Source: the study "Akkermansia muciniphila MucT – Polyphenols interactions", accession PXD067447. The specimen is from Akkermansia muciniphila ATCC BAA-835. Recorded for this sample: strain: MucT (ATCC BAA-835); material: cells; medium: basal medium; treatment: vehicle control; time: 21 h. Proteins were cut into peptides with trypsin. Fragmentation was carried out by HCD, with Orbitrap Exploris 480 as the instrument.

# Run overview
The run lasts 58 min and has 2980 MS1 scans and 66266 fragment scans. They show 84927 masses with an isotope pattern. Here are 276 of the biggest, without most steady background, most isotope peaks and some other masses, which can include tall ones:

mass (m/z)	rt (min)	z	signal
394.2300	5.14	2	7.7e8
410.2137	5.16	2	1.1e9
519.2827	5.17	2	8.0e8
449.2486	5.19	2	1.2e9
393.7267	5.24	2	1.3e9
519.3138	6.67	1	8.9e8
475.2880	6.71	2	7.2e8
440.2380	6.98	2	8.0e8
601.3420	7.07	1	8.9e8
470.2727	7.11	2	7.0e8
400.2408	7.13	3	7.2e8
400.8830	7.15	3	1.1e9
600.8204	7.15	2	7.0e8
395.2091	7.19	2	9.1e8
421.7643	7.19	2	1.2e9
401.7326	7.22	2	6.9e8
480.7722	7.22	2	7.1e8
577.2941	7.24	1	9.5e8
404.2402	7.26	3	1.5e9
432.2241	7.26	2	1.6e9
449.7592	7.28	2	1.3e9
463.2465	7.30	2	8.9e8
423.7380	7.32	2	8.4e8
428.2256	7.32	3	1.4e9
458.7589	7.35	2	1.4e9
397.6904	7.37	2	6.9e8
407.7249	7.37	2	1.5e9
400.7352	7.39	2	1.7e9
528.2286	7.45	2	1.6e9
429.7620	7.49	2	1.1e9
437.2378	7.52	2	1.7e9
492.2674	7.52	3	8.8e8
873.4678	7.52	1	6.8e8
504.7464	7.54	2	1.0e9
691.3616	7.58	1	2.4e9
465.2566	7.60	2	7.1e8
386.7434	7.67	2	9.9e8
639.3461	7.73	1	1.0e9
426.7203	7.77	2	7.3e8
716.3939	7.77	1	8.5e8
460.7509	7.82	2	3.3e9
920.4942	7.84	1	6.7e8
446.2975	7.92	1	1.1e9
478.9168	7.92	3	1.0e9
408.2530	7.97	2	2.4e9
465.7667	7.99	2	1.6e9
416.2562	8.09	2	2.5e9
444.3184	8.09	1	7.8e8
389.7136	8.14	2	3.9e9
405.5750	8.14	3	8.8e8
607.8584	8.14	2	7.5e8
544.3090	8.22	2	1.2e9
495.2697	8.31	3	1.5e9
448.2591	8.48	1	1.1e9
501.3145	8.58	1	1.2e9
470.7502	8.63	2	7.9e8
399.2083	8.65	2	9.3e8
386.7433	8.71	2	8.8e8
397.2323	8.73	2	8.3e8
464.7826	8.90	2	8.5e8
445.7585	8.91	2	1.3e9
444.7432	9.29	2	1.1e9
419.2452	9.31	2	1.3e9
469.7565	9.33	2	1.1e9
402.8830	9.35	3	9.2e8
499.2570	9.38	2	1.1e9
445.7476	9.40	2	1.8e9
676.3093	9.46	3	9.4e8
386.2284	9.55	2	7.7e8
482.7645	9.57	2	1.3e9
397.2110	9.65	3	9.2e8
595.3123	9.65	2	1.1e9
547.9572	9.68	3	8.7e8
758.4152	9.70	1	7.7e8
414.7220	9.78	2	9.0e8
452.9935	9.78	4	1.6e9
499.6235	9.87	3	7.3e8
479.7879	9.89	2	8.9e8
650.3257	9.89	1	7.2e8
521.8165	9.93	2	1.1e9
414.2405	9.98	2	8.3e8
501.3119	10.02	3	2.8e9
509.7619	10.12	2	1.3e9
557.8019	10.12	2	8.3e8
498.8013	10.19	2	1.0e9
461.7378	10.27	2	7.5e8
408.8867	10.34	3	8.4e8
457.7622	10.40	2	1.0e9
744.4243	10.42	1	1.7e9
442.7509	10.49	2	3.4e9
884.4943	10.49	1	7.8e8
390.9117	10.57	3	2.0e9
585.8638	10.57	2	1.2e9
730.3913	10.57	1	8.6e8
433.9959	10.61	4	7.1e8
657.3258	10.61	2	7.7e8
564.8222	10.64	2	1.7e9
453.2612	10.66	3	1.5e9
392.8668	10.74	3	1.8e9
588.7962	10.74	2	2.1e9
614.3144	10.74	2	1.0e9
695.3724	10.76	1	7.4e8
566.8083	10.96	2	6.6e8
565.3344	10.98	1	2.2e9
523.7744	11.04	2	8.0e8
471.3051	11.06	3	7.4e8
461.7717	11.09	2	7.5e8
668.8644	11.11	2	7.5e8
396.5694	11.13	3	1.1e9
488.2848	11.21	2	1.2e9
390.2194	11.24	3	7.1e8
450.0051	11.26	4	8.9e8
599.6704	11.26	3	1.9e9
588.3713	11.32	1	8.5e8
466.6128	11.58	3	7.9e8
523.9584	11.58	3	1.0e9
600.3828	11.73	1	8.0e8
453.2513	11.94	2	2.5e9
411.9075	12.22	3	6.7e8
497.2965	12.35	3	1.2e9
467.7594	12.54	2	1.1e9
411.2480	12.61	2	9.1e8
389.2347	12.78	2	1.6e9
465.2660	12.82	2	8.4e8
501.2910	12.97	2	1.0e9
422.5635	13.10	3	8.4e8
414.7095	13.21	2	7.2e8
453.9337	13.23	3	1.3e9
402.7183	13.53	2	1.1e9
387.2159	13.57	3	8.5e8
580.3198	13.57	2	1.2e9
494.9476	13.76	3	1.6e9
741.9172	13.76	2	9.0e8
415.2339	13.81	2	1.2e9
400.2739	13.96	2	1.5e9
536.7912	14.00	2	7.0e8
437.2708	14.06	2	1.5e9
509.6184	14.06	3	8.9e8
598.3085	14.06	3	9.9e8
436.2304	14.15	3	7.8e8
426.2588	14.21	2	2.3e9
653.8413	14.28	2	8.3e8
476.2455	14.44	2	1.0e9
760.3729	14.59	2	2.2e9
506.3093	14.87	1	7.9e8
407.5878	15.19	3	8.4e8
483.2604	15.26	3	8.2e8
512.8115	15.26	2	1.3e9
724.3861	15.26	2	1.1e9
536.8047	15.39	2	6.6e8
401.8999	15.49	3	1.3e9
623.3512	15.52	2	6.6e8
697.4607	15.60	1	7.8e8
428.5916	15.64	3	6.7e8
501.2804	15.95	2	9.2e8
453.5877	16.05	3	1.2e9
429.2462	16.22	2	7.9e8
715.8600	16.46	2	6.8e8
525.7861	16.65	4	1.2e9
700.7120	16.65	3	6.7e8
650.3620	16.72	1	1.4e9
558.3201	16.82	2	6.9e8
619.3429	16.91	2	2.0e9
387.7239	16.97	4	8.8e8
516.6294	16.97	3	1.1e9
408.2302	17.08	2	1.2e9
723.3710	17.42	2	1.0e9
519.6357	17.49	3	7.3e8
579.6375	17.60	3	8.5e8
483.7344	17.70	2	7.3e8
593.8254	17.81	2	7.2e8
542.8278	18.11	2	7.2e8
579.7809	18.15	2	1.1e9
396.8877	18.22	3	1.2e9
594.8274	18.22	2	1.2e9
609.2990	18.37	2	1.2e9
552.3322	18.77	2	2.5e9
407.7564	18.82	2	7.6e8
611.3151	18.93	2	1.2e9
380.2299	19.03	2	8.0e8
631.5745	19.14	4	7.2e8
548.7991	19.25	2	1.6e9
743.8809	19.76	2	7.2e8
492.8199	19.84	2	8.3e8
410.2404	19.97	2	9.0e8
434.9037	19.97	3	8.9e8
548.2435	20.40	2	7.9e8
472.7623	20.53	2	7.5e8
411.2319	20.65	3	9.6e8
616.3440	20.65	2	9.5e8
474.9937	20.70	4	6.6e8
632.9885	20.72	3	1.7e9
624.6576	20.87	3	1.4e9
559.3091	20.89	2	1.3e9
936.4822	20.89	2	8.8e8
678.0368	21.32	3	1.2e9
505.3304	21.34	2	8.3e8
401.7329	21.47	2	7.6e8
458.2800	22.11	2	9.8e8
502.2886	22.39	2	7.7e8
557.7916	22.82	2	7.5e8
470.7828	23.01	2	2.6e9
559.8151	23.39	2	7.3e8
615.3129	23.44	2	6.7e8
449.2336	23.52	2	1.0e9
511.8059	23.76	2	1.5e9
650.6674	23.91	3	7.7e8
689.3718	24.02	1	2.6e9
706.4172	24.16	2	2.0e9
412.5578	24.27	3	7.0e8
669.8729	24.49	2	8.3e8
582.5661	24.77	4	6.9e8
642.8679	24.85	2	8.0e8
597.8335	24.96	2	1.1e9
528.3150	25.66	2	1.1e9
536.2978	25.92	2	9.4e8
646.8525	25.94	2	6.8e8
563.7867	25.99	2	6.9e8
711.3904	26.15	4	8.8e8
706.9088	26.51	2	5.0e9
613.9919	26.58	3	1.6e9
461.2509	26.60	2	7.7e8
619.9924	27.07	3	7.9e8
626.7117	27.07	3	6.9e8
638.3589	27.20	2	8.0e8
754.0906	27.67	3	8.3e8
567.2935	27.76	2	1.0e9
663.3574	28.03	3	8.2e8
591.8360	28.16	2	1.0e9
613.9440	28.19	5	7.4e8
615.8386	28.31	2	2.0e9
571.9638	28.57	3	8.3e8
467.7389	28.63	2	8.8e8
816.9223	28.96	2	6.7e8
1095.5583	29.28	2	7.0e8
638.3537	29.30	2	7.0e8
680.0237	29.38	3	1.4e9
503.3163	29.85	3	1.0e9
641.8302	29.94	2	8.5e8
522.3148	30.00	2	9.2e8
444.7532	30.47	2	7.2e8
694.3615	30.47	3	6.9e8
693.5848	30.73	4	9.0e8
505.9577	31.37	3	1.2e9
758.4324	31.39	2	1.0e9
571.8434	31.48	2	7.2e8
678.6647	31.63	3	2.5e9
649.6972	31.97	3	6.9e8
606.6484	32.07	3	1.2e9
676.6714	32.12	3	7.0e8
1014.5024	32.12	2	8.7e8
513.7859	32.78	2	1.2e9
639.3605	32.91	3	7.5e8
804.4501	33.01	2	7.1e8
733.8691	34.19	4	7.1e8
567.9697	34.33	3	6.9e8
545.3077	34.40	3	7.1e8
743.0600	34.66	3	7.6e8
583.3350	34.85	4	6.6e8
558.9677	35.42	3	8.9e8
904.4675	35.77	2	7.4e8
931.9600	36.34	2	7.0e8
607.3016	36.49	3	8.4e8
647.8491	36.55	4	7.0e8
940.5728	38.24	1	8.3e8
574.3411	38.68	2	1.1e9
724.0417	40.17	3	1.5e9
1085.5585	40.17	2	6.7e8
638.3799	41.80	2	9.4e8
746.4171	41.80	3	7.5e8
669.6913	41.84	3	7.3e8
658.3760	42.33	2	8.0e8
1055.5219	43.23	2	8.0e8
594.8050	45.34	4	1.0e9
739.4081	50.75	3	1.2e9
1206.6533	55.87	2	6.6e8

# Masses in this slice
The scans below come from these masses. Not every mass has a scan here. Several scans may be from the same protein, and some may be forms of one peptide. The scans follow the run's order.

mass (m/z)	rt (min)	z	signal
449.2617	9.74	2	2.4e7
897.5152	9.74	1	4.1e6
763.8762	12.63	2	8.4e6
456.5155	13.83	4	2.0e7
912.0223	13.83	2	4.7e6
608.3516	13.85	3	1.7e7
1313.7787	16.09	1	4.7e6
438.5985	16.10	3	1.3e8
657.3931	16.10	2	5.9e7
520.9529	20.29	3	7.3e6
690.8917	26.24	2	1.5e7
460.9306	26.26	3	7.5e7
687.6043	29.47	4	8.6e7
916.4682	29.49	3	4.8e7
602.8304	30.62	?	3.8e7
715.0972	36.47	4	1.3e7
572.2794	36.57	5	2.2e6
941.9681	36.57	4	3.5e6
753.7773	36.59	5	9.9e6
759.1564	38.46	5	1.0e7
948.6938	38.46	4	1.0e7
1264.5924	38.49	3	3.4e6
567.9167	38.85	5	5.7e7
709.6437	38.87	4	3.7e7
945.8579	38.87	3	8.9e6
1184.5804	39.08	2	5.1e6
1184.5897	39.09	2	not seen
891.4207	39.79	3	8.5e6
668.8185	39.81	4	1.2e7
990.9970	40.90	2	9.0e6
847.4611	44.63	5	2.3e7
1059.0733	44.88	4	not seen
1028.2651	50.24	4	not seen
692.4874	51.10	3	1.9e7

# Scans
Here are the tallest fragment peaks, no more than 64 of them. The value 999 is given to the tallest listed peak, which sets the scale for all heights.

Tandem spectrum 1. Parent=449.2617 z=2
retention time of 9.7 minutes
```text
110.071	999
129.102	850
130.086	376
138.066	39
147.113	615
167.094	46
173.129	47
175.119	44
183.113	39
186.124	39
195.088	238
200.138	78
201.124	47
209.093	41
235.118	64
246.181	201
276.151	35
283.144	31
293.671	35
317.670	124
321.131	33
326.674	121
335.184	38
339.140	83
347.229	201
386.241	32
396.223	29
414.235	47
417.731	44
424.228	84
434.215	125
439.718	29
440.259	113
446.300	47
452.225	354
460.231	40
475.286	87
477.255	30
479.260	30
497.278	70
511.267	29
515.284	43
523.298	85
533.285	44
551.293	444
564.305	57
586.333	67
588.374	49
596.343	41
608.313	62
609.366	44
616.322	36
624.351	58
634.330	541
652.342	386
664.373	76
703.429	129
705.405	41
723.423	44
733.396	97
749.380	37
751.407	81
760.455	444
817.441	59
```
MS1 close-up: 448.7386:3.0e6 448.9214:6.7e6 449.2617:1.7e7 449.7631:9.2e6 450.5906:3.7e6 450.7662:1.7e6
Putative peptide: HGGSIVTVK, almost certain, 99%
Interpreted peaks: 110.071 imm(H), 129.102 y1-H2O, 130.086 y1-NH3, 147.113 y1, 167.094 a2, 173.129 int. SI-CO, 183.113 int. SI-H2O, 195.088 b2, 201.124 int. SI, 246.181 y2, 276.151 b6++, 317.670 b7-H2O++, 321.131 b4-H2O, 326.674 b7++, 339.140 b4, 347.229 y3, 424.228 a5, 434.215 b5-H2O, 440.259 precursor-H2O++, 446.300 y4, 452.225 b5, 523.298 a6, 533.285 b6-H2O, 551.293 b6, 624.351 a7, 634.330 b7-H2O, 652.342 b7, 703.429 y7, 733.396 b8-H2O, 751.407 b8, 760.455 y8

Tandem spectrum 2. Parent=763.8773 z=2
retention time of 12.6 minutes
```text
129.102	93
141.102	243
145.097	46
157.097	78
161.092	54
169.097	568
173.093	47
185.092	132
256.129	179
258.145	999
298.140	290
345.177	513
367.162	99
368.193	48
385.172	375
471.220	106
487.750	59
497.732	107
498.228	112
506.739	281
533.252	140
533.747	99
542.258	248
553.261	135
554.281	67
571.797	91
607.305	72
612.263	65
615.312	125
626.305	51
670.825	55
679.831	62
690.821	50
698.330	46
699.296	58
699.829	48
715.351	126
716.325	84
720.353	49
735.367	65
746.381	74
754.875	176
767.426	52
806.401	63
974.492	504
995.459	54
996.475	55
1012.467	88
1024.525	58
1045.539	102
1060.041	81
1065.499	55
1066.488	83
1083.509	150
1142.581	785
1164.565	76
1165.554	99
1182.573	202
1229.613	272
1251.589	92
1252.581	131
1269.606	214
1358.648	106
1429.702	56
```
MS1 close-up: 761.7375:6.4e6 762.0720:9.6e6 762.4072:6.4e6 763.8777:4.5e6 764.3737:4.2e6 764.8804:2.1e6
Putative peptide: QADKADSPQAAVSPAA, highly likely, 90%
Interpreted peaks: 141.102 int. PA-CO, 157.097 int. SP-CO, 161.092 y2, 169.097 int. PA, 185.092 int. SP, 256.129 int. SPA, 258.145 y3, 345.177 y4, 368.193 int. PQAA, 471.220 b9++, 497.732 b10-H2O++, 498.228 b10-NH3++, 506.739 b10++, 533.252 b11-H2O++, 533.747 b11-NH3++, 542.258 b11++, 612.263 b6-NH3, 626.305 b13-H2O++, 699.296 b7-NH3, 716.325 b7, 754.875 precursor-H2O++, 1012.467 b10, 1065.499 b11-H2O, 1066.488 b11-NH3, 1083.509 b11, 1164.565 b12-H2O, 1165.554 b12-NH3, 1182.573 b12, 1251.589 b13-H2O, 1252.581 b13-NH3, 1269.606 b13

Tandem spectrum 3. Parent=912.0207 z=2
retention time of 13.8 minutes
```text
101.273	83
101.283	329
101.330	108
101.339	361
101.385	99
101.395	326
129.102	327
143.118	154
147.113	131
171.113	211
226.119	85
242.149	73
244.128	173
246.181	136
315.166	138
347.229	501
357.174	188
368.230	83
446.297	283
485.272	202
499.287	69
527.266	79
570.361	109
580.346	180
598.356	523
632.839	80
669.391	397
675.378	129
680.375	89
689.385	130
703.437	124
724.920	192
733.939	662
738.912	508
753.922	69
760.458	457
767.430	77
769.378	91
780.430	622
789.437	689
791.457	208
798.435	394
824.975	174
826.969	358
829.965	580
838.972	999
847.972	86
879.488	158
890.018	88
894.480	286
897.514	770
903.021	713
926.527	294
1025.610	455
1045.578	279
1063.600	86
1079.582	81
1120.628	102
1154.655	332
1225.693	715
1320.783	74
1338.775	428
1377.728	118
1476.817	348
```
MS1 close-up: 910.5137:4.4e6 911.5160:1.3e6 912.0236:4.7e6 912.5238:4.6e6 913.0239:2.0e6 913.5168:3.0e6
Against scan 1, the neutral mass is about 925.52 Da heavier. The peaks in common include scan 1's y1, y2, y3, y4, y7 and y8. Shifted by that mass, divided by the ion's charge: that scan's b6 to 1476.817 (b15 here), b6++ to 738.912 (b15++ here), b7++ to 789.437 (b16++ here).
Putative peptide: AVADKLAEKHGGSIVTVK, almost certain, 99%
Interpreted peaks: 129.102 y1-H2O, 143.118 a2, 147.113 y1, 171.113 b2, 242.149 b3, 244.128 int. DK, 246.181 y2, 315.166 int. ADK, 347.229 y3, 357.174 b4, 446.297 y4, 485.272 b5, 570.361 a6, 580.346 b6-H2O, 598.356 b6, 632.839 b13++, 669.391 b7, 680.375 b14-H2O++, 689.385 b14++, 703.437 y7, 733.939 y14++, 738.912 b15++, 760.458 y8, 780.430 b8-H2O, 789.437 b16++, 791.457 y15++, 798.435 b8, 826.969 y16++, 829.965 b17-H2O++, 838.972 b17++, 897.514 y9, 903.021 precursor-H2O++, 926.527 b9, 1025.610 y10, 1045.578 b10-H2O, 1063.600 b10, 1154.655 y11, 1225.693 y12, 1338.775 y13, 1476.817 b15

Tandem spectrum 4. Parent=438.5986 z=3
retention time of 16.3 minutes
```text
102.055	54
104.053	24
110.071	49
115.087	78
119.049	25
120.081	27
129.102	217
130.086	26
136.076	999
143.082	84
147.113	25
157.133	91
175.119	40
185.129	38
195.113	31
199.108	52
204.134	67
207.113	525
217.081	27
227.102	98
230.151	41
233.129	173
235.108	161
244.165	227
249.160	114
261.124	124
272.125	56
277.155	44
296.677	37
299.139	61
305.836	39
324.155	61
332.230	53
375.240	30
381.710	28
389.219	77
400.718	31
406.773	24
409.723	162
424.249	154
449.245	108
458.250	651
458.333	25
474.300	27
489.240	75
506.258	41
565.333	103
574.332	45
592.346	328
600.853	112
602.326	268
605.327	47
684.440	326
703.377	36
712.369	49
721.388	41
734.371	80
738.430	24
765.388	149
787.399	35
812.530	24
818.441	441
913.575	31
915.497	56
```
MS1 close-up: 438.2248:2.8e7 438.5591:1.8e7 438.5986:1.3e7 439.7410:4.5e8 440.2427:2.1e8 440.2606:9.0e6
Putative peptide: IASETKPLVISR, almost certain, 99%
Interpreted peaks: 102.055 imm(E), 157.133 a2, 175.119 y1, 185.129 b2, 244.165 a3, 375.240 y3, 406.773 y7++, 474.300 y4, 565.333 y10++, 592.346 y11-NH3++, 600.853 y11++, 684.440 y6, 812.530 y7, 913.575 y8
Apparently also in the isolation window: AYYPPEPYKGK/3 at m/z 438.22, with 147.113 y1, 204.134 y2, 235.108 b2, 332.230 y3, 721.388 y6, 818.441 y7, 915.497 y8

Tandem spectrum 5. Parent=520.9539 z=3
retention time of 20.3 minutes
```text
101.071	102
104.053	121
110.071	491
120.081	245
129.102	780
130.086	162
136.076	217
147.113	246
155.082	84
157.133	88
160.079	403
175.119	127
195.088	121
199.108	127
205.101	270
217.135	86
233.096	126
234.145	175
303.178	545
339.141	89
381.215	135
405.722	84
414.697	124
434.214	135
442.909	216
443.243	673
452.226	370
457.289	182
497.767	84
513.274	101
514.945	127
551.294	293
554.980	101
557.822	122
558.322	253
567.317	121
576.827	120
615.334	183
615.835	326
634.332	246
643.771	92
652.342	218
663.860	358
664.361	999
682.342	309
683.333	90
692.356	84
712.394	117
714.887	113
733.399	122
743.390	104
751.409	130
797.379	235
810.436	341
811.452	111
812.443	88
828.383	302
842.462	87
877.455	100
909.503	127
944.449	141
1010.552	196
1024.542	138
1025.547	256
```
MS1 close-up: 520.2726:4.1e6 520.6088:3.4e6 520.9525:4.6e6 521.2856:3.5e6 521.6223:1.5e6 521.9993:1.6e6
Relative to scan 1, the neutral mass is about 663.33 Da heavier. Shared peaks include scan 1's b2, b4, b5, b6, b7, b8 and y1. Shifted by that mass: that scan's y2 to 909.503 (y8 here), y3 to 1010.552 (y9 here).
Putative peptide: HGGSIVTVKDSVFSK, almost certain, 99%
Interpreted peaks: 110.071 imm(H), 120.081 imm(F), 129.102 y1-H2O, 130.086 y1-NH3, 147.113 y1, 195.088 b2, 234.145 y2, 339.141 b4, 381.215 y3, 405.722 y7++, 434.214 b5-H2O, 452.226 b5, 497.767 b10++, 514.945 precursor-H2O+++, 551.294 b6, 567.317 y5, 634.332 b7-H2O, 652.342 b7, 664.361 b13++, 682.342 y6, 712.394 y14++, 733.399 b8-H2O, 751.409 b8, 810.436 y7, 909.503 y8, 1010.552 y9

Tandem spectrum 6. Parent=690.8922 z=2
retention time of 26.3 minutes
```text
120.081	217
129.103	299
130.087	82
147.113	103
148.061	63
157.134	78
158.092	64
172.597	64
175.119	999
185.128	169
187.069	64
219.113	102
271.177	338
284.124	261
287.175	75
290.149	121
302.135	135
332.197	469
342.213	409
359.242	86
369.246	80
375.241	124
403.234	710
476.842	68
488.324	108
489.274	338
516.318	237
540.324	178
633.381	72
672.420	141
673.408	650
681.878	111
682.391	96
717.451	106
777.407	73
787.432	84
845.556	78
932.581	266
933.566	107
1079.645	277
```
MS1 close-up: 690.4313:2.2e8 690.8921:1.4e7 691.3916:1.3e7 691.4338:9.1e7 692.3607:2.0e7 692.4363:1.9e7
Putative peptide: DSVFSKLDTLKK, almost certain, 99%
Interpreted peaks: 120.081 imm(F), 129.103 y1-H2O, 130.087 y1-NH3, 147.113 y1, 284.124 b3-H2O, 302.135 b3, 540.324 y9++, 633.381 y11++, 681.878 precursor-H2O++, 717.451 y6, 777.407 b7, 845.556 y7, 932.581 y8, 1079.645 y9

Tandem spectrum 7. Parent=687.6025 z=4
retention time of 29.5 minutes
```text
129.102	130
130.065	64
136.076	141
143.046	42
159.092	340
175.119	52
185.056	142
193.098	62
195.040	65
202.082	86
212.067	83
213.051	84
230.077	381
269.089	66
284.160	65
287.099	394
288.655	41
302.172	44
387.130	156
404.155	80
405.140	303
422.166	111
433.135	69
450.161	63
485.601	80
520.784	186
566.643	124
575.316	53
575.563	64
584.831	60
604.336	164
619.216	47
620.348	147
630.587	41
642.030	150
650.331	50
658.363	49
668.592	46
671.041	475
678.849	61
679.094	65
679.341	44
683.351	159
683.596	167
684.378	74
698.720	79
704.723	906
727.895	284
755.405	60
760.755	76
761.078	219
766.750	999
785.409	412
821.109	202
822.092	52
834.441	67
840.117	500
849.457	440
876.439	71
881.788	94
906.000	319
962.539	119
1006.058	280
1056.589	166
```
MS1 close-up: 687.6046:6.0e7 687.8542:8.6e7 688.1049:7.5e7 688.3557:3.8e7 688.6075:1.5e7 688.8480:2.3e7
Putative peptide: DNGYWTSLLKDSQAKPERLNQQR, almost certain, 99%
Interpreted peaks: 136.076 imm(Y), 159.092 imm(W), 175.119 y1, 202.082 a2, 212.067 b2-H2O, 213.051 b2-NH3, 230.077 b2, 269.089 b3-H2O, 284.160 int. TSL-H2O, 287.099 b3, 302.172 int. TSL, 422.166 a4, 433.135 b4-NH3, 450.161 b4, 485.601 y12+++, 520.784 y8++, 566.643 y14+++, 584.831 y9++, 604.336 y15+++, 619.216 b5-NH3, 620.348 y10++, 642.030 y16+++, 658.363 y5, 671.041 y17+++, 683.351 precursor-NH3++++, 683.596 precursor-NH3++++ iso1, 684.378 y11++, 704.723 y18+++, 727.895 y12++, 766.750 y19+++, 785.409 y13++, 821.109 y20+++, 840.117 y21+++, 849.457 y14++, 906.000 y15++, 962.539 y16++, 1006.058 y17++, 1056.589 y18++

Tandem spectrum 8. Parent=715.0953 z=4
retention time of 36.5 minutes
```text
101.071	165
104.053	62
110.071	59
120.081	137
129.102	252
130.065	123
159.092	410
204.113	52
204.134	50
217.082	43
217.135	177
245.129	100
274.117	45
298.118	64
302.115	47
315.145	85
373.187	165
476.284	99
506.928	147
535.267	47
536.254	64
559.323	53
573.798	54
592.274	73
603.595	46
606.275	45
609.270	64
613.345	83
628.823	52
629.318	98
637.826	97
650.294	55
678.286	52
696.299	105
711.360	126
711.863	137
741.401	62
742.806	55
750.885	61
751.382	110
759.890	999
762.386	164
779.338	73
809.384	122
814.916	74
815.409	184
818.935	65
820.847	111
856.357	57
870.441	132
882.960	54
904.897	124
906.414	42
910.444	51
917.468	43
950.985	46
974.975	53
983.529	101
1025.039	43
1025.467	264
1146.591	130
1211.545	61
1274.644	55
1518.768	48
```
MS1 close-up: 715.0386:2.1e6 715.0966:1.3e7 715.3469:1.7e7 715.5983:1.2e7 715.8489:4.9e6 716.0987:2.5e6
Putative peptide: FKDSMSITDWQPFQYLEQHGSKGK, almost certain, 99%
Interpreted peaks: 101.071 imm(Q), 104.053 imm(M), 110.071 imm(H), 120.081 imm(F), 129.102 y1-H2O, 159.092 imm(W), 204.134 y2, 217.082 int. TD, 217.135 int. PF-CO, 245.129 int. PF, 274.117 int. DW-CO, 302.115 int. DW, 315.145 int. WQ, 373.187 b3-H2O, 476.284 y5, 506.928 y13+++, 536.254 int. PFQY, 573.798 y10++, 606.275 b10++, 609.270 b5, 613.345 y6, 628.823 y11-H2O++, 629.318 y11-NH3++, 637.826 y11++, 678.286 b6-H2O, 696.299 b6, 711.360 y12++, 711.863 y12++ iso1, 741.401 y7, 750.885 y13-H2O++, 751.382 y13-NH3++, 759.890 y13++, 809.384 b7, 814.916 y14-H2O++, 815.409 y14-NH3++, 870.441 y8, 910.444 b8, 983.529 y9, 1025.467 b9, 1146.591 y10, 1211.545 b10, 1274.644 y11, 1518.768 y13

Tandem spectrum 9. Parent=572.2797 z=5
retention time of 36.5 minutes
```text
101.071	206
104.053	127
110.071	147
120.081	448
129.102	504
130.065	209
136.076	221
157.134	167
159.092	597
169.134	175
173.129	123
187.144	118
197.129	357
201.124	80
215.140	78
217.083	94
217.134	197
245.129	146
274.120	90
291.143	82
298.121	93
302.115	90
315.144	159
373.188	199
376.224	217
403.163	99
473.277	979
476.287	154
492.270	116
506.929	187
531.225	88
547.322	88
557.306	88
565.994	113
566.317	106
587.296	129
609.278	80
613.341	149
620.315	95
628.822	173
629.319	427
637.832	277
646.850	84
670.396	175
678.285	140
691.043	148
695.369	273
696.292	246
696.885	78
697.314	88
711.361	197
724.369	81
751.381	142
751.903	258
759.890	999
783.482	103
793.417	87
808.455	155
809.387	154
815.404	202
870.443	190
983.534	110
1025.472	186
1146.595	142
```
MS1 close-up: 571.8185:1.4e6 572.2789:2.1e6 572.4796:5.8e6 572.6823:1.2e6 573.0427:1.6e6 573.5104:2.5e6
Same neutral mass as scan 8, in a different charge state and at about the same time. Shared peaks include scan 8's y6, y8, y9, y10, y11++, y12++, y13++ and y13+++.
Putative peptide: FKDSMSITDWQPFQYLEQHGSKGK, almost certain, 99%
Interpreted peaks: 101.071 imm(Q), 104.053 imm(M), 110.071 imm(H), 120.081 imm(F), 129.102 y1-H2O, 136.076 imm(Y), 159.092 imm(W), 173.129 int. SI-CO, 187.144 int. IT-CO, 197.129 int. IT-H2O, 201.124 int. SI, 215.140 int. IT, 217.083 int. TD, 217.134 int. PF-CO, 245.129 int. PF, 274.120 int. DW-CO, 302.115 int. DW, 315.144 int. WQ, 373.188 b3-H2O, 403.163 int. TDW, 476.287 y5, 492.270 y9++, 506.929 y13+++, 531.225 int. TDWQ, 609.278 b5, 613.341 y6, 628.822 y11-H2O++, 629.319 y11-NH3++, 637.832 y11++, 678.285 b6-H2O, 696.292 b6, 711.361 y12++, 724.369 y7-NH3, 751.381 y13-NH3++, 759.890 y13++, 809.387 b7, 815.404 y14-NH3++, 870.443 y8, 983.534 y9, 1025.472 b9, 1146.595 y10

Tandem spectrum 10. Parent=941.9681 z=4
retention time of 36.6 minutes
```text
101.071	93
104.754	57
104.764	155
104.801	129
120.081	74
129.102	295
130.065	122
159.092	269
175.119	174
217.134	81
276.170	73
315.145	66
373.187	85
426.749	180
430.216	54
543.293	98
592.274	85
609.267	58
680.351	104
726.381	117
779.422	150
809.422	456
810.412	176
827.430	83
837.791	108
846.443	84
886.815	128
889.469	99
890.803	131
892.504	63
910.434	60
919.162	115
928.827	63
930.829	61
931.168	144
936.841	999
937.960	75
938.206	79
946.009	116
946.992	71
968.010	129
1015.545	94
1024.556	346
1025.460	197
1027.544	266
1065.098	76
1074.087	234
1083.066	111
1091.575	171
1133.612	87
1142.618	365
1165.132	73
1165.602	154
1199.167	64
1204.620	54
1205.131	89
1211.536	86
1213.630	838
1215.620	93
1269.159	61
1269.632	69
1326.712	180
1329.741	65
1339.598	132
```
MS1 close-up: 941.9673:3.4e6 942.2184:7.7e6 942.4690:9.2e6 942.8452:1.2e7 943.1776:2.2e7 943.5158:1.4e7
Compared with scan 9, the neutral mass is about 907.48 Da heavier. Recurring here: scan 9's b5 and b9. Moved by the same mass, divided by the ion's charge: scan 9's y9++ to 946.009 (y17++ here), y11++ to 1091.575 (y19++ here), y13++ to 1213.630 (y21++ here), y13+++ to 809.422 (y21+++ here).
Putative peptide: FKDSMSITDWQPFQYLEQHGSKGKVTPAFYTK, highly likely, 90%
Interpreted peaks: 101.071 imm(Q), 120.081 imm(F), 129.102 y1-H2O, 159.092 imm(W), 276.170 b2, 373.187 b3-H2O, 609.267 b5, 726.381 y6, 809.422 y21+++, 827.430 y7, 889.469 y16++, 910.434 b8, 946.009 y17++, 1025.460 b9, 1027.544 y18++, 1091.575 y19++, 1204.620 y21-H2O++, 1205.131 y21-H2O++ iso1, 1211.536 b10, 1213.630 y21++, 1339.598 b11

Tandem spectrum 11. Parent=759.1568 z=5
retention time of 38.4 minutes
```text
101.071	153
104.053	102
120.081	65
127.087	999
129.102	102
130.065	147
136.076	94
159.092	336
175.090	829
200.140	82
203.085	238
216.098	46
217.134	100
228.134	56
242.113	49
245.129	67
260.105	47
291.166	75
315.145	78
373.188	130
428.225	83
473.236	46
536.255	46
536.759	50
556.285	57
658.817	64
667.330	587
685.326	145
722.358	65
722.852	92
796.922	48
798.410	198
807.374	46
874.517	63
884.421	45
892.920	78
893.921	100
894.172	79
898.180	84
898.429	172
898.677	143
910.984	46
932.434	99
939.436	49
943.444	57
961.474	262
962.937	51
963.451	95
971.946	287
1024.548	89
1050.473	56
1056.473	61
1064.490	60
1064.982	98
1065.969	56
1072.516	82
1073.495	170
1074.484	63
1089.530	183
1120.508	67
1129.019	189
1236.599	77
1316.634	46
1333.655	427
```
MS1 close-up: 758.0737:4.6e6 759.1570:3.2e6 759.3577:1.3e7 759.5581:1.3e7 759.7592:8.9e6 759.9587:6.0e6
Putative peptide: AMGTTNVDSSRFKDSMSITDWQPFQYLEQHGSK, highly likely, 90%
Interpreted peaks: 101.071 imm(Q), 104.053 imm(M), 120.081 imm(F), 129.102 y1-H2O, 136.076 imm(Y), 159.092 imm(W), 175.090 a2, 203.085 b2, 216.098 int. TN, 217.134 int. PF-CO, 245.129 int. PF, 260.105 b3, 291.166 y3, 315.145 int. WQ, 373.188 int. QPF, 428.225 y4, 536.759 y9-NH3++, 556.285 y5, 658.817 y11-NH3++, 667.330 y11++, 685.326 y6, 722.358 y12-H2O++, 722.852 y12-NH3++, 798.410 y7, 932.434 y15++, 943.444 y23+++, 961.474 y8, 1089.530 y9, 1120.508 b11, 1236.599 y10, 1316.634 y11-NH3, 1333.655 y11

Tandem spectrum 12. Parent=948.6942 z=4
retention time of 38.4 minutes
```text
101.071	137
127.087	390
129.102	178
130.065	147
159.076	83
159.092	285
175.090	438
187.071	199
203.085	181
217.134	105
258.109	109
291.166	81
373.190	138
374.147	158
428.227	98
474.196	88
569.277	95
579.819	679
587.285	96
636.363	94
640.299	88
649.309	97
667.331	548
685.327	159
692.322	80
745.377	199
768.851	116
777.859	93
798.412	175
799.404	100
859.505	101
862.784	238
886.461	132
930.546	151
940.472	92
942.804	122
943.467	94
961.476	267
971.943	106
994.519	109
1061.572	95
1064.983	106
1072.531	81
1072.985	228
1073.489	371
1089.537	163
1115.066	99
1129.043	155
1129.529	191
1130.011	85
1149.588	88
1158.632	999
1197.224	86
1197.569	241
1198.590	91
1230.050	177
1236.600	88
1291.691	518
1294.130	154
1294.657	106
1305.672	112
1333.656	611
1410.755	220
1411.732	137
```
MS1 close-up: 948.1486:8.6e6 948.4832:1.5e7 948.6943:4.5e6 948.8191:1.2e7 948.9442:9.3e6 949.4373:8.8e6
The same neutral mass as scan 11, at another charge and at about the same time. Recurring here: scan 11's y4, y6, y7, y8, y9, y10, y11 and y11++.
Putative peptide: AMGTTNVDSSRFKDSMSITDWQPFQYLEQHGSK, highly likely, 90%
Interpreted peaks: 101.071 imm(Q), 129.102 y1-H2O, 159.092 imm(W), 175.090 a2, 203.085 b2, 291.166 y3, 373.190 int. QPF, 428.227 y4, 667.331 y11++, 685.327 y6, 798.412 y7, 961.476 y8, 1072.985 b20++, 1073.489 b20++ iso1, 1089.537 y9, 1197.224 y31+++, 1230.050 b22++, 1236.600 y10, 1333.656 y11
Apparently also in the isolation window: GEAPLFNSHMLDASTLPMAENLKLSR/3 at m/z 948.15, with 187.071 b2, 258.109 b3, 859.505 y7, 1061.572 y9, 1158.632 y10, 1197.569 b11

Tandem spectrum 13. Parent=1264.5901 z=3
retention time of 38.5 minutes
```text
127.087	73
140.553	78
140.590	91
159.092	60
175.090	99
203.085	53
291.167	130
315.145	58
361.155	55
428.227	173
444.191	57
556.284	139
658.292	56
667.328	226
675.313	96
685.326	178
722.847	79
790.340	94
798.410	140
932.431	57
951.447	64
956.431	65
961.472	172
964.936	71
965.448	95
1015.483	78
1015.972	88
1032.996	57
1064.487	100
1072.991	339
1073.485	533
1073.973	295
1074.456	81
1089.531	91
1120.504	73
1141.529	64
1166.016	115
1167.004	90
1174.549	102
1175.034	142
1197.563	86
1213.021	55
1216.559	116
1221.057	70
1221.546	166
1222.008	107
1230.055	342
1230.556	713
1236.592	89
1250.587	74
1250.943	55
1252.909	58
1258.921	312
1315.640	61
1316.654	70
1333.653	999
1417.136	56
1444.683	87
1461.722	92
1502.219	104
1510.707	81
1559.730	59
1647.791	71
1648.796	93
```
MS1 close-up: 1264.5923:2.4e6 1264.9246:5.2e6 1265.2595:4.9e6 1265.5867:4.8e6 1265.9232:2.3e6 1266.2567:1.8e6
The same neutral mass as scan 12, in a different charge state and at about the same time. The peaks in common include that scan's y4, y6, y7, y8, y9, y10, y11 and y11++.
Putative peptide: AMGTTNVDSSRFKDSMSITDWQPFQYLEQHGSK, almost certain, 99%
Interpreted peaks: 159.092 imm(W), 175.090 a2, 203.085 b2, 291.167 y3, 315.145 int. WQ, 361.155 b4, 428.227 y4, 444.191 b5-H2O, 556.284 y5, 658.292 b7-NH3, 667.328 y11++, 675.313 b7, 685.326 y6, 722.847 y12-NH3++, 790.340 b8, 798.410 y7, 932.431 y15++, 956.431 b18-NH3++, 961.472 y8, 964.936 b18++, 1015.483 b19++, 1064.487 b20-NH3++, 1072.991 b20++, 1073.485 b20++ iso1, 1089.531 y9, 1120.504 b11, 1141.529 y19++, 1166.016 b21++, 1221.057 b22-H2O++, 1221.546 b22-NH3++, 1230.055 b22++, 1230.556 b22++ iso1, 1236.592 y10, 1258.921 precursor-NH3+++, 1315.640 y11-H2O, 1316.654 y11-H2O iso1, 1333.653 y11, 1444.683 y12-NH3, 1461.722 y12, 1510.707 b14, 1647.791 y13, 1648.796 y13 iso1

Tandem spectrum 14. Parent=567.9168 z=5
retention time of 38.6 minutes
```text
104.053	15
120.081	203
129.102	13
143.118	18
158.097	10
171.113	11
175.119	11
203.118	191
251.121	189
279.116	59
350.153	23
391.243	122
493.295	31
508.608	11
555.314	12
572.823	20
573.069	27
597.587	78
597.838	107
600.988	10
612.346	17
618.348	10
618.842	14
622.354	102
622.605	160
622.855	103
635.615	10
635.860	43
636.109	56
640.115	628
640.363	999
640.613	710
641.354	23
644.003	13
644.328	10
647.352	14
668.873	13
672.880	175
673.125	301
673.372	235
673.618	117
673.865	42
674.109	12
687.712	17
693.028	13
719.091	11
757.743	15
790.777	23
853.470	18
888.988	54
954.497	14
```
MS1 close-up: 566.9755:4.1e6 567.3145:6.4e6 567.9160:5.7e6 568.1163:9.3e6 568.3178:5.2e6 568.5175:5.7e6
Putative peptide: FMAVVARPEEIDRVLVNDLHRLSR, highly likely, 90%
Interpreted peaks: 104.053 imm(M), 120.081 imm(F), 175.119 y1, 251.121 a2, 279.116 b2, 350.153 b3, 391.243 y6++, 493.295 y12+++, 555.314 y9++, 612.346 y15+++, 647.352 b17+++, 687.712 y17+++

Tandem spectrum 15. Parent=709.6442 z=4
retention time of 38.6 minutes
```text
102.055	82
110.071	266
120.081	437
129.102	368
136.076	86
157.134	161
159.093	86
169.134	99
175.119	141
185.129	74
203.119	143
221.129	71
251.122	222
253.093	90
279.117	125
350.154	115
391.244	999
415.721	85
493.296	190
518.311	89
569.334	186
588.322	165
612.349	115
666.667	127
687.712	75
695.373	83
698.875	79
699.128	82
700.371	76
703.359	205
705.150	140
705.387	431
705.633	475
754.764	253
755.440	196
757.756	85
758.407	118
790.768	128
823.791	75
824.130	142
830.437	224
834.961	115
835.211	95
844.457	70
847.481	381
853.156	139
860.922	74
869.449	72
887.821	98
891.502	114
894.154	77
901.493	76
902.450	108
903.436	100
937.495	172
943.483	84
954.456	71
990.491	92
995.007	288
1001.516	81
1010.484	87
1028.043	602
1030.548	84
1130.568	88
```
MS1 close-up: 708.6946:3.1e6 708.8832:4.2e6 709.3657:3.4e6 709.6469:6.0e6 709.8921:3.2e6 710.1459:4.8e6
Same neutral mass as scan 14, in a different charge state and at about the same time. The peaks in common include that scan's b2, b3, y1, y6++, y12+++, y15+++ and y17+++.
Putative peptide: FMAVVARPEEIDRVLVNDLHRLSR, highly likely, 90%
Interpreted peaks: 102.055 imm(E), 110.071 imm(H), 120.081 imm(F), 175.119 y1, 251.122 a2, 279.117 b2, 350.154 b3, 391.244 y6++, 493.296 y12+++, 569.334 y14+++, 612.349 y15+++, 687.712 y17+++, 705.387 precursor-NH3++++, 705.633 precursor-NH3++++ iso1, 758.407 b7-NH3, 853.156 y22+++, 887.821 b23+++, 1028.043 b18++, 1130.568 b10

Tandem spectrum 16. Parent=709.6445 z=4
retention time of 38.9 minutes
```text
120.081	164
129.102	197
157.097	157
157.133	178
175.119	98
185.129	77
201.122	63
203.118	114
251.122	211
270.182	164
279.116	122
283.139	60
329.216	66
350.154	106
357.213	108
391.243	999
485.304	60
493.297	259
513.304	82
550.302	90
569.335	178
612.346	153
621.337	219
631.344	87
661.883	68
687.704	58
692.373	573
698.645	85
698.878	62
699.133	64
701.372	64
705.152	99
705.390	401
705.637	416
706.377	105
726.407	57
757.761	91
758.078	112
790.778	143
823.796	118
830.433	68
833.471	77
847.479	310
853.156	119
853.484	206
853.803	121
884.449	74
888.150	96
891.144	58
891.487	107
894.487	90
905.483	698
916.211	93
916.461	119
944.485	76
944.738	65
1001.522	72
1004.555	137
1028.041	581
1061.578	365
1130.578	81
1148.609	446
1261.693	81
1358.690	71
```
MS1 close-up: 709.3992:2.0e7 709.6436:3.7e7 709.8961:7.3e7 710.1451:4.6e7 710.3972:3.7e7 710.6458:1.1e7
The same precursor as scan 15 and at about the same time. Recurring here: scan 15's b18++, y1, y6++, y12+++, y14+++, y15+++, y17+++ and y22+++.
Putative peptide: FMAVVARPEEIDRVLVNDLHRLSR, highly likely, 90%
Interpreted peaks: 120.081 imm(F), 175.119 y1, 251.122 a2, 270.182 int. AVV, 279.116 b2, 350.154 b3, 391.243 y6++, 493.297 y12+++, 569.335 y14+++, 612.346 y15+++, 687.704 y17+++, 705.390 precursor-NH3++++, 705.637 precursor-NH3++++ iso1, 853.156 y22+++, 853.484 y14++, 1001.522 b9, 1028.041 b18++, 1130.578 b10, 1358.690 b12

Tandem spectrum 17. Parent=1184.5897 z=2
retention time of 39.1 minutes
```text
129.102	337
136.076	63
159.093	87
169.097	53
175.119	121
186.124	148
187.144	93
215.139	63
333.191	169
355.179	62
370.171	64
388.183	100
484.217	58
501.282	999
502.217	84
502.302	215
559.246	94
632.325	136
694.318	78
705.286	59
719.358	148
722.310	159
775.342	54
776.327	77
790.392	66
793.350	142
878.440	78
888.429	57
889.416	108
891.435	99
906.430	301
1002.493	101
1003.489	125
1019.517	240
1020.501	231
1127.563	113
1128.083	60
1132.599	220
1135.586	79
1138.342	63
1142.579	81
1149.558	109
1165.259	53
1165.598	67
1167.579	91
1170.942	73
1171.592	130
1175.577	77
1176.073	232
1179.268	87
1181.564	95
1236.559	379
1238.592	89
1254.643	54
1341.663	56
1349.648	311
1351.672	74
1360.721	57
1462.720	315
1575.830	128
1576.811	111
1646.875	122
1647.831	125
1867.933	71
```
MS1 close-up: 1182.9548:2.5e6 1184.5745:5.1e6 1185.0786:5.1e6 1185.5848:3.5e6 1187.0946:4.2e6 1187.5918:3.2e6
Putative peptide: DSGKNGYAIIISEETASMPAWK, highly likely, 90%
Interpreted peaks: 129.102 y1-H2O, 136.076 imm(Y), 159.093 imm(W), 169.097 int. PA, 186.124 int. GK, 333.191 y2, 355.179 int. PAW, 370.171 b4-H2O, 388.183 b4, 484.217 b5-H2O, 501.282 y4, 502.217 b5, 559.246 b6, 632.325 y5, 694.318 a7, 705.286 b7-NH3, 719.358 y6, 722.310 b7, 775.342 b8-H2O, 776.327 b8-NH3, 790.392 y7, 793.350 b8, 878.440 a9, 888.429 b9-H2O, 889.416 b9-NH3, 891.435 y8, 906.430 b9, 1002.493 b10-NH3, 1003.489 b10-NH3 iso1, 1019.517 b10, 1020.501 y9, 1132.599 b11, 1175.577 precursor-H2O++, 1176.073 precursor-NH3++, 1236.559 y11, 1349.648 y12, 1462.720 y13, 1575.830 y14, 1646.875 y15

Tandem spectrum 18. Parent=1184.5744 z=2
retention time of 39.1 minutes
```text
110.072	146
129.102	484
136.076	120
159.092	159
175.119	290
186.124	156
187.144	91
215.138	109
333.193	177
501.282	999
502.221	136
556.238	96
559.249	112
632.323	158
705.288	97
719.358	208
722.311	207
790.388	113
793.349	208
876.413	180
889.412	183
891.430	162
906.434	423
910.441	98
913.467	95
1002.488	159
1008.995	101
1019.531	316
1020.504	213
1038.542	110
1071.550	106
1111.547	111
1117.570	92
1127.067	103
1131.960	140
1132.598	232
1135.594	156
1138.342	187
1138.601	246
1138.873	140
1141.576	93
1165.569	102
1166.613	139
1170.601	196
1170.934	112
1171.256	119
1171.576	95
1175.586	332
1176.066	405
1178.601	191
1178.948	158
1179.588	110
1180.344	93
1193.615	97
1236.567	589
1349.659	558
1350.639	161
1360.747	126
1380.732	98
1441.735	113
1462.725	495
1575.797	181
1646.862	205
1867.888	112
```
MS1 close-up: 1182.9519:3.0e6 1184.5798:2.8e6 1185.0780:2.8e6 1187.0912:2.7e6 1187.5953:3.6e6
The same precursor as scan 17 and at about the same time. Shared peaks include scan 17's y6, y7, y8, y11, y12, y13, y14 and y15.
Putative peptide: DSGKNGYAIIISEETASMPAWK, highly likely, 90%
Interpreted peaks: 129.102 y1-H2O, 136.076 imm(Y), 159.092 imm(W), 186.124 int. GK, 333.193 y2, 501.282 y4, 502.221 b5, 559.249 b6, 632.323 y5, 705.288 b7-NH3, 719.358 y6, 722.311 b7, 790.388 y7, 793.349 b8, 889.412 b9-NH3, 891.430 y8, 906.434 b9, 1002.488 b10-NH3, 1019.531 b10, 1111.547 b21++, 1127.067 y21++, 1132.598 b11, 1175.586 precursor-H2O++, 1176.066 precursor-NH3++, 1236.567 y11, 1349.659 y12, 1462.725 y13, 1575.797 y14, 1646.862 y15, 1867.888 b18

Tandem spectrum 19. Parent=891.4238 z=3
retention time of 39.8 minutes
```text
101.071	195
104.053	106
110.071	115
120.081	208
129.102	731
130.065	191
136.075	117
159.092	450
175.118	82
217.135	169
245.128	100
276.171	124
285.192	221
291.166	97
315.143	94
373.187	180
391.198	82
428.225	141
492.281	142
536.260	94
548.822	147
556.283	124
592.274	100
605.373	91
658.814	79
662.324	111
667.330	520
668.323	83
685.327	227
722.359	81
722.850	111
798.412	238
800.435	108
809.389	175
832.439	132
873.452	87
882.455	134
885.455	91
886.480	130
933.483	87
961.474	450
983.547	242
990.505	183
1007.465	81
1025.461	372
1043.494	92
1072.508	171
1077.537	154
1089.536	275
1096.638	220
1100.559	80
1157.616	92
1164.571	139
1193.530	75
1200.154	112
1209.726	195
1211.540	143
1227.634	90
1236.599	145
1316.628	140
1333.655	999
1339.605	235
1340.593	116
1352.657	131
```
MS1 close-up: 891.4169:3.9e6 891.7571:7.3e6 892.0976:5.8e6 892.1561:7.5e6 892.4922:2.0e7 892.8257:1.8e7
Against scan 8, the neutral mass is about 185.10 Da lighter. The peaks in common include that scan's b7, b9 and b10. Shifted by that mass: that scan's y8 to 685.327 (y6 here), y9 to 798.412 (y7 here), y10 to 961.474 (y8 here), y11 to 1089.536 (y9 here), y13 to 1333.655 (y11 here).
Putative peptide: FKDSMSITDWQPFQYLEQHGSK, almost certain, 99%
Interpreted peaks: 101.071 imm(Q), 104.053 imm(M), 110.071 imm(H), 120.081 imm(F), 129.102 y1-H2O, 136.075 imm(Y), 159.092 imm(W), 217.135 int. PF-CO, 245.128 int. PF, 276.171 b2, 291.166 y3, 315.143 int. WQ, 373.187 b3-H2O, 391.198 b3, 428.225 y4, 536.260 y9-H2O++, 556.283 y5, 658.814 y11-NH3++, 667.330 y11++, 685.327 y6, 722.359 y12-H2O++, 722.850 y12-NH3++, 798.412 y7, 809.389 b7, 961.474 y8, 1025.461 b9, 1072.508 y9-NH3, 1089.536 y9, 1193.530 b10-H2O, 1211.540 b10, 1236.599 y10, 1316.628 y11-NH3, 1333.655 y11, 1339.605 b11
Apparently also in the isolation window: RILLTEQEILLSTSSGTGLMEGAVR/3 at m/z 892.16, with 175.118 y1, 832.439 y8, 933.483 y9, 983.547 b8, 990.505 y10, 1077.537 y11, 1096.638 b9, 1164.571 y12, 1209.726 b10

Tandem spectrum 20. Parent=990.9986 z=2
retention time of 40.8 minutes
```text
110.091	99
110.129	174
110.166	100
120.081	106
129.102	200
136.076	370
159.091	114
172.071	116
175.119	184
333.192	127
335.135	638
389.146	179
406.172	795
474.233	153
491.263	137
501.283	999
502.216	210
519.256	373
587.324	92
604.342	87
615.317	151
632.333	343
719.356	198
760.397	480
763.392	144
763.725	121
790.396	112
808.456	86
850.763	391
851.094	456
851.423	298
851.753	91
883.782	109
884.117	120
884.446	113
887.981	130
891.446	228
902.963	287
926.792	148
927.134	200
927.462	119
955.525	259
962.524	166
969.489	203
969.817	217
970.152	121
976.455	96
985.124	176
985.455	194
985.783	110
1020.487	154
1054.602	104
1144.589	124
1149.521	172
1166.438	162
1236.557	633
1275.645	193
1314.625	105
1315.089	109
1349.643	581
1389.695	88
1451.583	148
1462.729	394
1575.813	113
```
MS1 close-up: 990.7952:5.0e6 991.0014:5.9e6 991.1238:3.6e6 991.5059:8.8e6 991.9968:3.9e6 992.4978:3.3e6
Against scan 18, this peptide measures about 387.15 Da lighter. The peaks in common include that scan's y2, y4, y6, y7, y8, y11, y13 and y14.
Putative peptide: NGYAIIISEETASMPAWK, highly likely, 90%
Interpreted peaks: 129.102 y1-H2O, 136.076 imm(Y), 159.091 imm(W), 172.071 b2, 333.192 y2, 335.135 b3, 389.146 b4-NH3, 406.172 b4, 491.263 a5, 501.283 y4, 519.256 b5, 604.342 a6, 615.317 b6-NH3, 632.333 b6, 719.356 y6, 790.396 y7, 891.446 y8, 1020.487 y9, 1149.521 y10, 1236.557 y11, 1349.643 b13, 1462.729 y13, 1575.813 y14

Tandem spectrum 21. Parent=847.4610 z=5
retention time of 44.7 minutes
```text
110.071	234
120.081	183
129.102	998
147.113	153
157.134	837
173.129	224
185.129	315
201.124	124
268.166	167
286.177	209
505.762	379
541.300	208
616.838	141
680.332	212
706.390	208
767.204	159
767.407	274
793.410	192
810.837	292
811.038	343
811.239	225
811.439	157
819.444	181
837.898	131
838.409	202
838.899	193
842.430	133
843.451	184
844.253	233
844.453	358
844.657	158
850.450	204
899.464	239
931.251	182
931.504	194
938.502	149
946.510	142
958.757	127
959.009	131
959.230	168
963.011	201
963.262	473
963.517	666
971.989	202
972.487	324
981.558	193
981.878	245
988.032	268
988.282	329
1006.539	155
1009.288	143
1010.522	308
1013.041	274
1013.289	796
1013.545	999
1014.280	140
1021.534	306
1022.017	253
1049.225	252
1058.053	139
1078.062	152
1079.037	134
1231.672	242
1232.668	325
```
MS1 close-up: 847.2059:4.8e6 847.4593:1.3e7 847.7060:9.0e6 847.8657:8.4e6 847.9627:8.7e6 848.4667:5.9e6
Putative peptide: AITVEEVNKLAKEIFGKGEHLNLNILPDHPAAETPPAEK, about even, 60%
Interpreted peaks: 110.071 imm(H), 120.081 imm(F), 129.102 y1-H2O, 147.113 y1, 157.134 a2, 185.129 b2, 268.166 b3-H2O, 286.177 b3, 505.762 y10++, 541.300 y5, 680.332 y13++, 793.410 y15++, 842.430 y8, 850.450 y16++, 1010.522 y10, 1231.672 b34+++

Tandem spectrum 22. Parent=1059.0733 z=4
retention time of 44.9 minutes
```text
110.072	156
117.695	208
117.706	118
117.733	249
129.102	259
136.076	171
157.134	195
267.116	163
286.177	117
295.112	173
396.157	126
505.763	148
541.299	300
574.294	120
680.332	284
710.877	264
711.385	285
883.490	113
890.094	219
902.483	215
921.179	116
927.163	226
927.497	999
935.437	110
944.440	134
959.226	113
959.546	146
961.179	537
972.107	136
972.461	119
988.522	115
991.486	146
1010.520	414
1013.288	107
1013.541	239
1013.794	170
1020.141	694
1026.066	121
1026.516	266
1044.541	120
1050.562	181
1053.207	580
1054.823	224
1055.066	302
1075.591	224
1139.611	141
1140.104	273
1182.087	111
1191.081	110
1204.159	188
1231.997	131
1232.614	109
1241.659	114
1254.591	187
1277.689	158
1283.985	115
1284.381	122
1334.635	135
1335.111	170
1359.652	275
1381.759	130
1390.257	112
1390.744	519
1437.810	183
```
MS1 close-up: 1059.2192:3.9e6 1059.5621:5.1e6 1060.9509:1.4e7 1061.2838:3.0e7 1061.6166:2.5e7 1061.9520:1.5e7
Putative peptide: AITVEEVNKLAKEIFGKGEHLNLNILPDHPAAETPPAEK, about even, 60%
Interpreted peaks: 110.072 imm(H), 129.102 y1-H2O, 157.134 a2, 286.177 b3, 505.763 y10++, 541.299 y5, 574.294 y11++, 680.332 y13++, 883.490 b24+++, 921.179 b25+++, 1010.520 y10, 1054.823 precursor-NH3++++, 1055.066 precursor-NH3++++ iso1, 1182.087 y22++, 1359.652 y13, 1437.810 b26++

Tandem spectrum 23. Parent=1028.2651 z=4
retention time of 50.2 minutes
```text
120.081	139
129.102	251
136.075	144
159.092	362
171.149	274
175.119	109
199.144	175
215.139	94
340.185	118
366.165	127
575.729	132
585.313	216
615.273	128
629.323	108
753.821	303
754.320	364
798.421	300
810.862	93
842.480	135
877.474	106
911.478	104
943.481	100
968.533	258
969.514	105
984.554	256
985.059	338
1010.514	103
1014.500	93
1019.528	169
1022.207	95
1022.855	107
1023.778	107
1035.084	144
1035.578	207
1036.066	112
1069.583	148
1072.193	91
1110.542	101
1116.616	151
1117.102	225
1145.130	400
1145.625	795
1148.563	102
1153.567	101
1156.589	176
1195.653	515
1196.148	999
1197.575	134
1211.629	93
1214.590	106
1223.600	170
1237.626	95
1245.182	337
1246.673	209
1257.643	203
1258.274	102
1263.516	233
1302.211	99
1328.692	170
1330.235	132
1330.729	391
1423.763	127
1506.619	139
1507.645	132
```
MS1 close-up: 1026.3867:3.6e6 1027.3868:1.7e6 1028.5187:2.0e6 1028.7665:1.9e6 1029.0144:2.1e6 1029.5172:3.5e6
Putative peptide: RLDDDPYGDCIWGIVTGYTPQAAMRIASETKPLVISR picked at isotope +2, more likely than not, 70%; RLDDDPYGDCIWGIVTGYTPQ[Deamidated]AAMRIASETKPLVISR picked at isotope +1, less likely, 20%
The extra dalton could be deamidation or an isotope peak.
Interpreted peaks, taking the likeliest candidate: 136.075 imm(Y), 159.092 imm(W), 175.119 y1, 575.729 b10++, 615.273 b5, 753.821 b13++, 754.320 b13++ iso1, 984.554 y18++, 985.059 y18++ iso1, 1035.084 y19++, 1035.578 y19++ iso1, 1116.616 y20++, 1145.130 y21++, 1145.625 y21++ iso1, 1195.653 y22++, 1196.148 y22++ iso1, 1245.182 y23++, 1263.516 b11, 1330.235 y25++, 1330.729 y25++ iso1, 1506.619 b13

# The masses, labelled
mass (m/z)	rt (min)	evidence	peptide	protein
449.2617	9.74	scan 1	HGGSIVTVK	Peptidase M16 domain protein (B2UPD6)
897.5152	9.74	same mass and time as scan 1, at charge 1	HGGSIVTVK	Peptidase M16 domain protein (B2UPD6)
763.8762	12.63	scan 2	QADKADSPQAAVSPAA	Peptidase M16 domain protein (B2UPD6)
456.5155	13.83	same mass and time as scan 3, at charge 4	AVADKLAEKHGGSIVTVK	Peptidase M16 domain protein (B2UPD6)
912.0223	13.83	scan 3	AVADKLAEKHGGSIVTVK	Peptidase M16 domain protein (B2UPD6)
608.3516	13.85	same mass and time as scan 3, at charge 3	AVADKLAEKHGGSIVTVK	Peptidase M16 domain protein (B2UPD6)
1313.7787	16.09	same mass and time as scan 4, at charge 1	IASETKPLVISR	Peptidase M16 domain protein (B2UPD6)
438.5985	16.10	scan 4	IASETKPLVISR	Peptidase M16 domain protein (B2UPD6)
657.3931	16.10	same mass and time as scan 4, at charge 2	IASETKPLVISR	Peptidase M16 domain protein (B2UPD6)
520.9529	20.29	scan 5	HGGSIVTVKDSVFSK	Peptidase M16 domain protein (B2UPD6)
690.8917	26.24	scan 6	DSVFSKLDTLKK	Peptidase M16 domain protein (B2UPD6)
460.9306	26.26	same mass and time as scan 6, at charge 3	DSVFSKLDTLKK	Peptidase M16 domain protein (B2UPD6)
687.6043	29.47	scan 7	DNGYWTSLLKDSQAKPERLNQQR	Peptidase M16 domain protein (B2UPD6)
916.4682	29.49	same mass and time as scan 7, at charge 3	DNGYWTSLLKDSQAKPERLNQQR	Peptidase M16 domain protein (B2UPD6)
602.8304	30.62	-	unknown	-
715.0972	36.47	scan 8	FKDSMSITDWQPFQYLEQHGSKGK	Peptidase M16 domain protein (B2UPD6)
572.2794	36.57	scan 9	FKDSMSITDWQPFQYLEQHGSKGK	Peptidase M16 domain protein (B2UPD6)
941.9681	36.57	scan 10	FKDSMSITDWQPFQYLEQHGSKGKVTPAFYTK	Peptidase M16 domain protein (B2UPD6)
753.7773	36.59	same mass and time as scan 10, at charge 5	FKDSMSITDWQPFQYLEQHGSKGKVTPAFYTK	Peptidase M16 domain protein (B2UPD6)
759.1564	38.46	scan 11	AMGTTNVDSSRFKDSMSITDWQPFQYLEQHGSK	Peptidase M16 domain protein (B2UPD6)
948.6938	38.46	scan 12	AMGTTNVDSSRFKDSMSITDWQPFQYLEQHGSK	Peptidase M16 domain protein (B2UPD6)
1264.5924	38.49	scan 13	AMGTTNVDSSRFKDSMSITDWQPFQYLEQHGSK	Peptidase M16 domain protein (B2UPD6)
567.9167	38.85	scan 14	FMAVVARPEEIDRVLVNDLHRLSR	Peptidase M16 domain protein (B2UPD6)
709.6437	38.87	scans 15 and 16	FMAVVARPEEIDRVLVNDLHRLSR	Peptidase M16 domain protein (B2UPD6)
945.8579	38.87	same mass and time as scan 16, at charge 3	FMAVVARPEEIDRVLVNDLHRLSR	Peptidase M16 domain protein (B2UPD6)
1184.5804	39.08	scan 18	DSGKNGYAIIISEETASMPAWK	Peptidase M16 domain protein (B2UPD6)
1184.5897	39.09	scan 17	DSGKNGYAIIISEETASMPAWK	Peptidase M16 domain protein (B2UPD6)
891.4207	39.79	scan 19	FKDSMSITDWQPFQYLEQHGSK	Peptidase M16 domain protein (B2UPD6)
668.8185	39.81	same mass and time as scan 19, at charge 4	FKDSMSITDWQPFQYLEQHGSK	Peptidase M16 domain protein (B2UPD6)
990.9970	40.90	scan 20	NGYAIIISEETASMPAWK	Peptidase M16 domain protein (B2UPD6)
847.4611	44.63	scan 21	AITVEEVNKLAKEIFGKGEHLNLNILPDHPAAETPPAEK (uncertain)	Peptidase M16 domain protein (B2UPD6), if the peptide is right
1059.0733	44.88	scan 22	AITVEEVNKLAKEIFGKGEHLNLNILPDHPAAETPPAEK (uncertain)	Peptidase M16 domain protein (B2UPD6), if the peptide is right
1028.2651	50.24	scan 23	RLDDDPYGDCIWGIVTGYTPQAAMRIASETKPLVISR picked at isotope +2 (uncertain)	Peptidase M16 domain protein (B2UPD6)
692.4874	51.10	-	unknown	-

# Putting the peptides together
- Scans 1, 2, 3, 4, 5, 6, 7, 8, 9, 10, 11, 12, 13, 14, 15, 16, 17, 18, 19, 20 and 23: 15 peptides of Peptidase M16 domain protein (Amuc_0576, B2UPD6). These scans cover residues 853-875, 922-937, 951-1002 and 1007-1110 of its 1442 residues. Scans 21 and 22 may belong here too.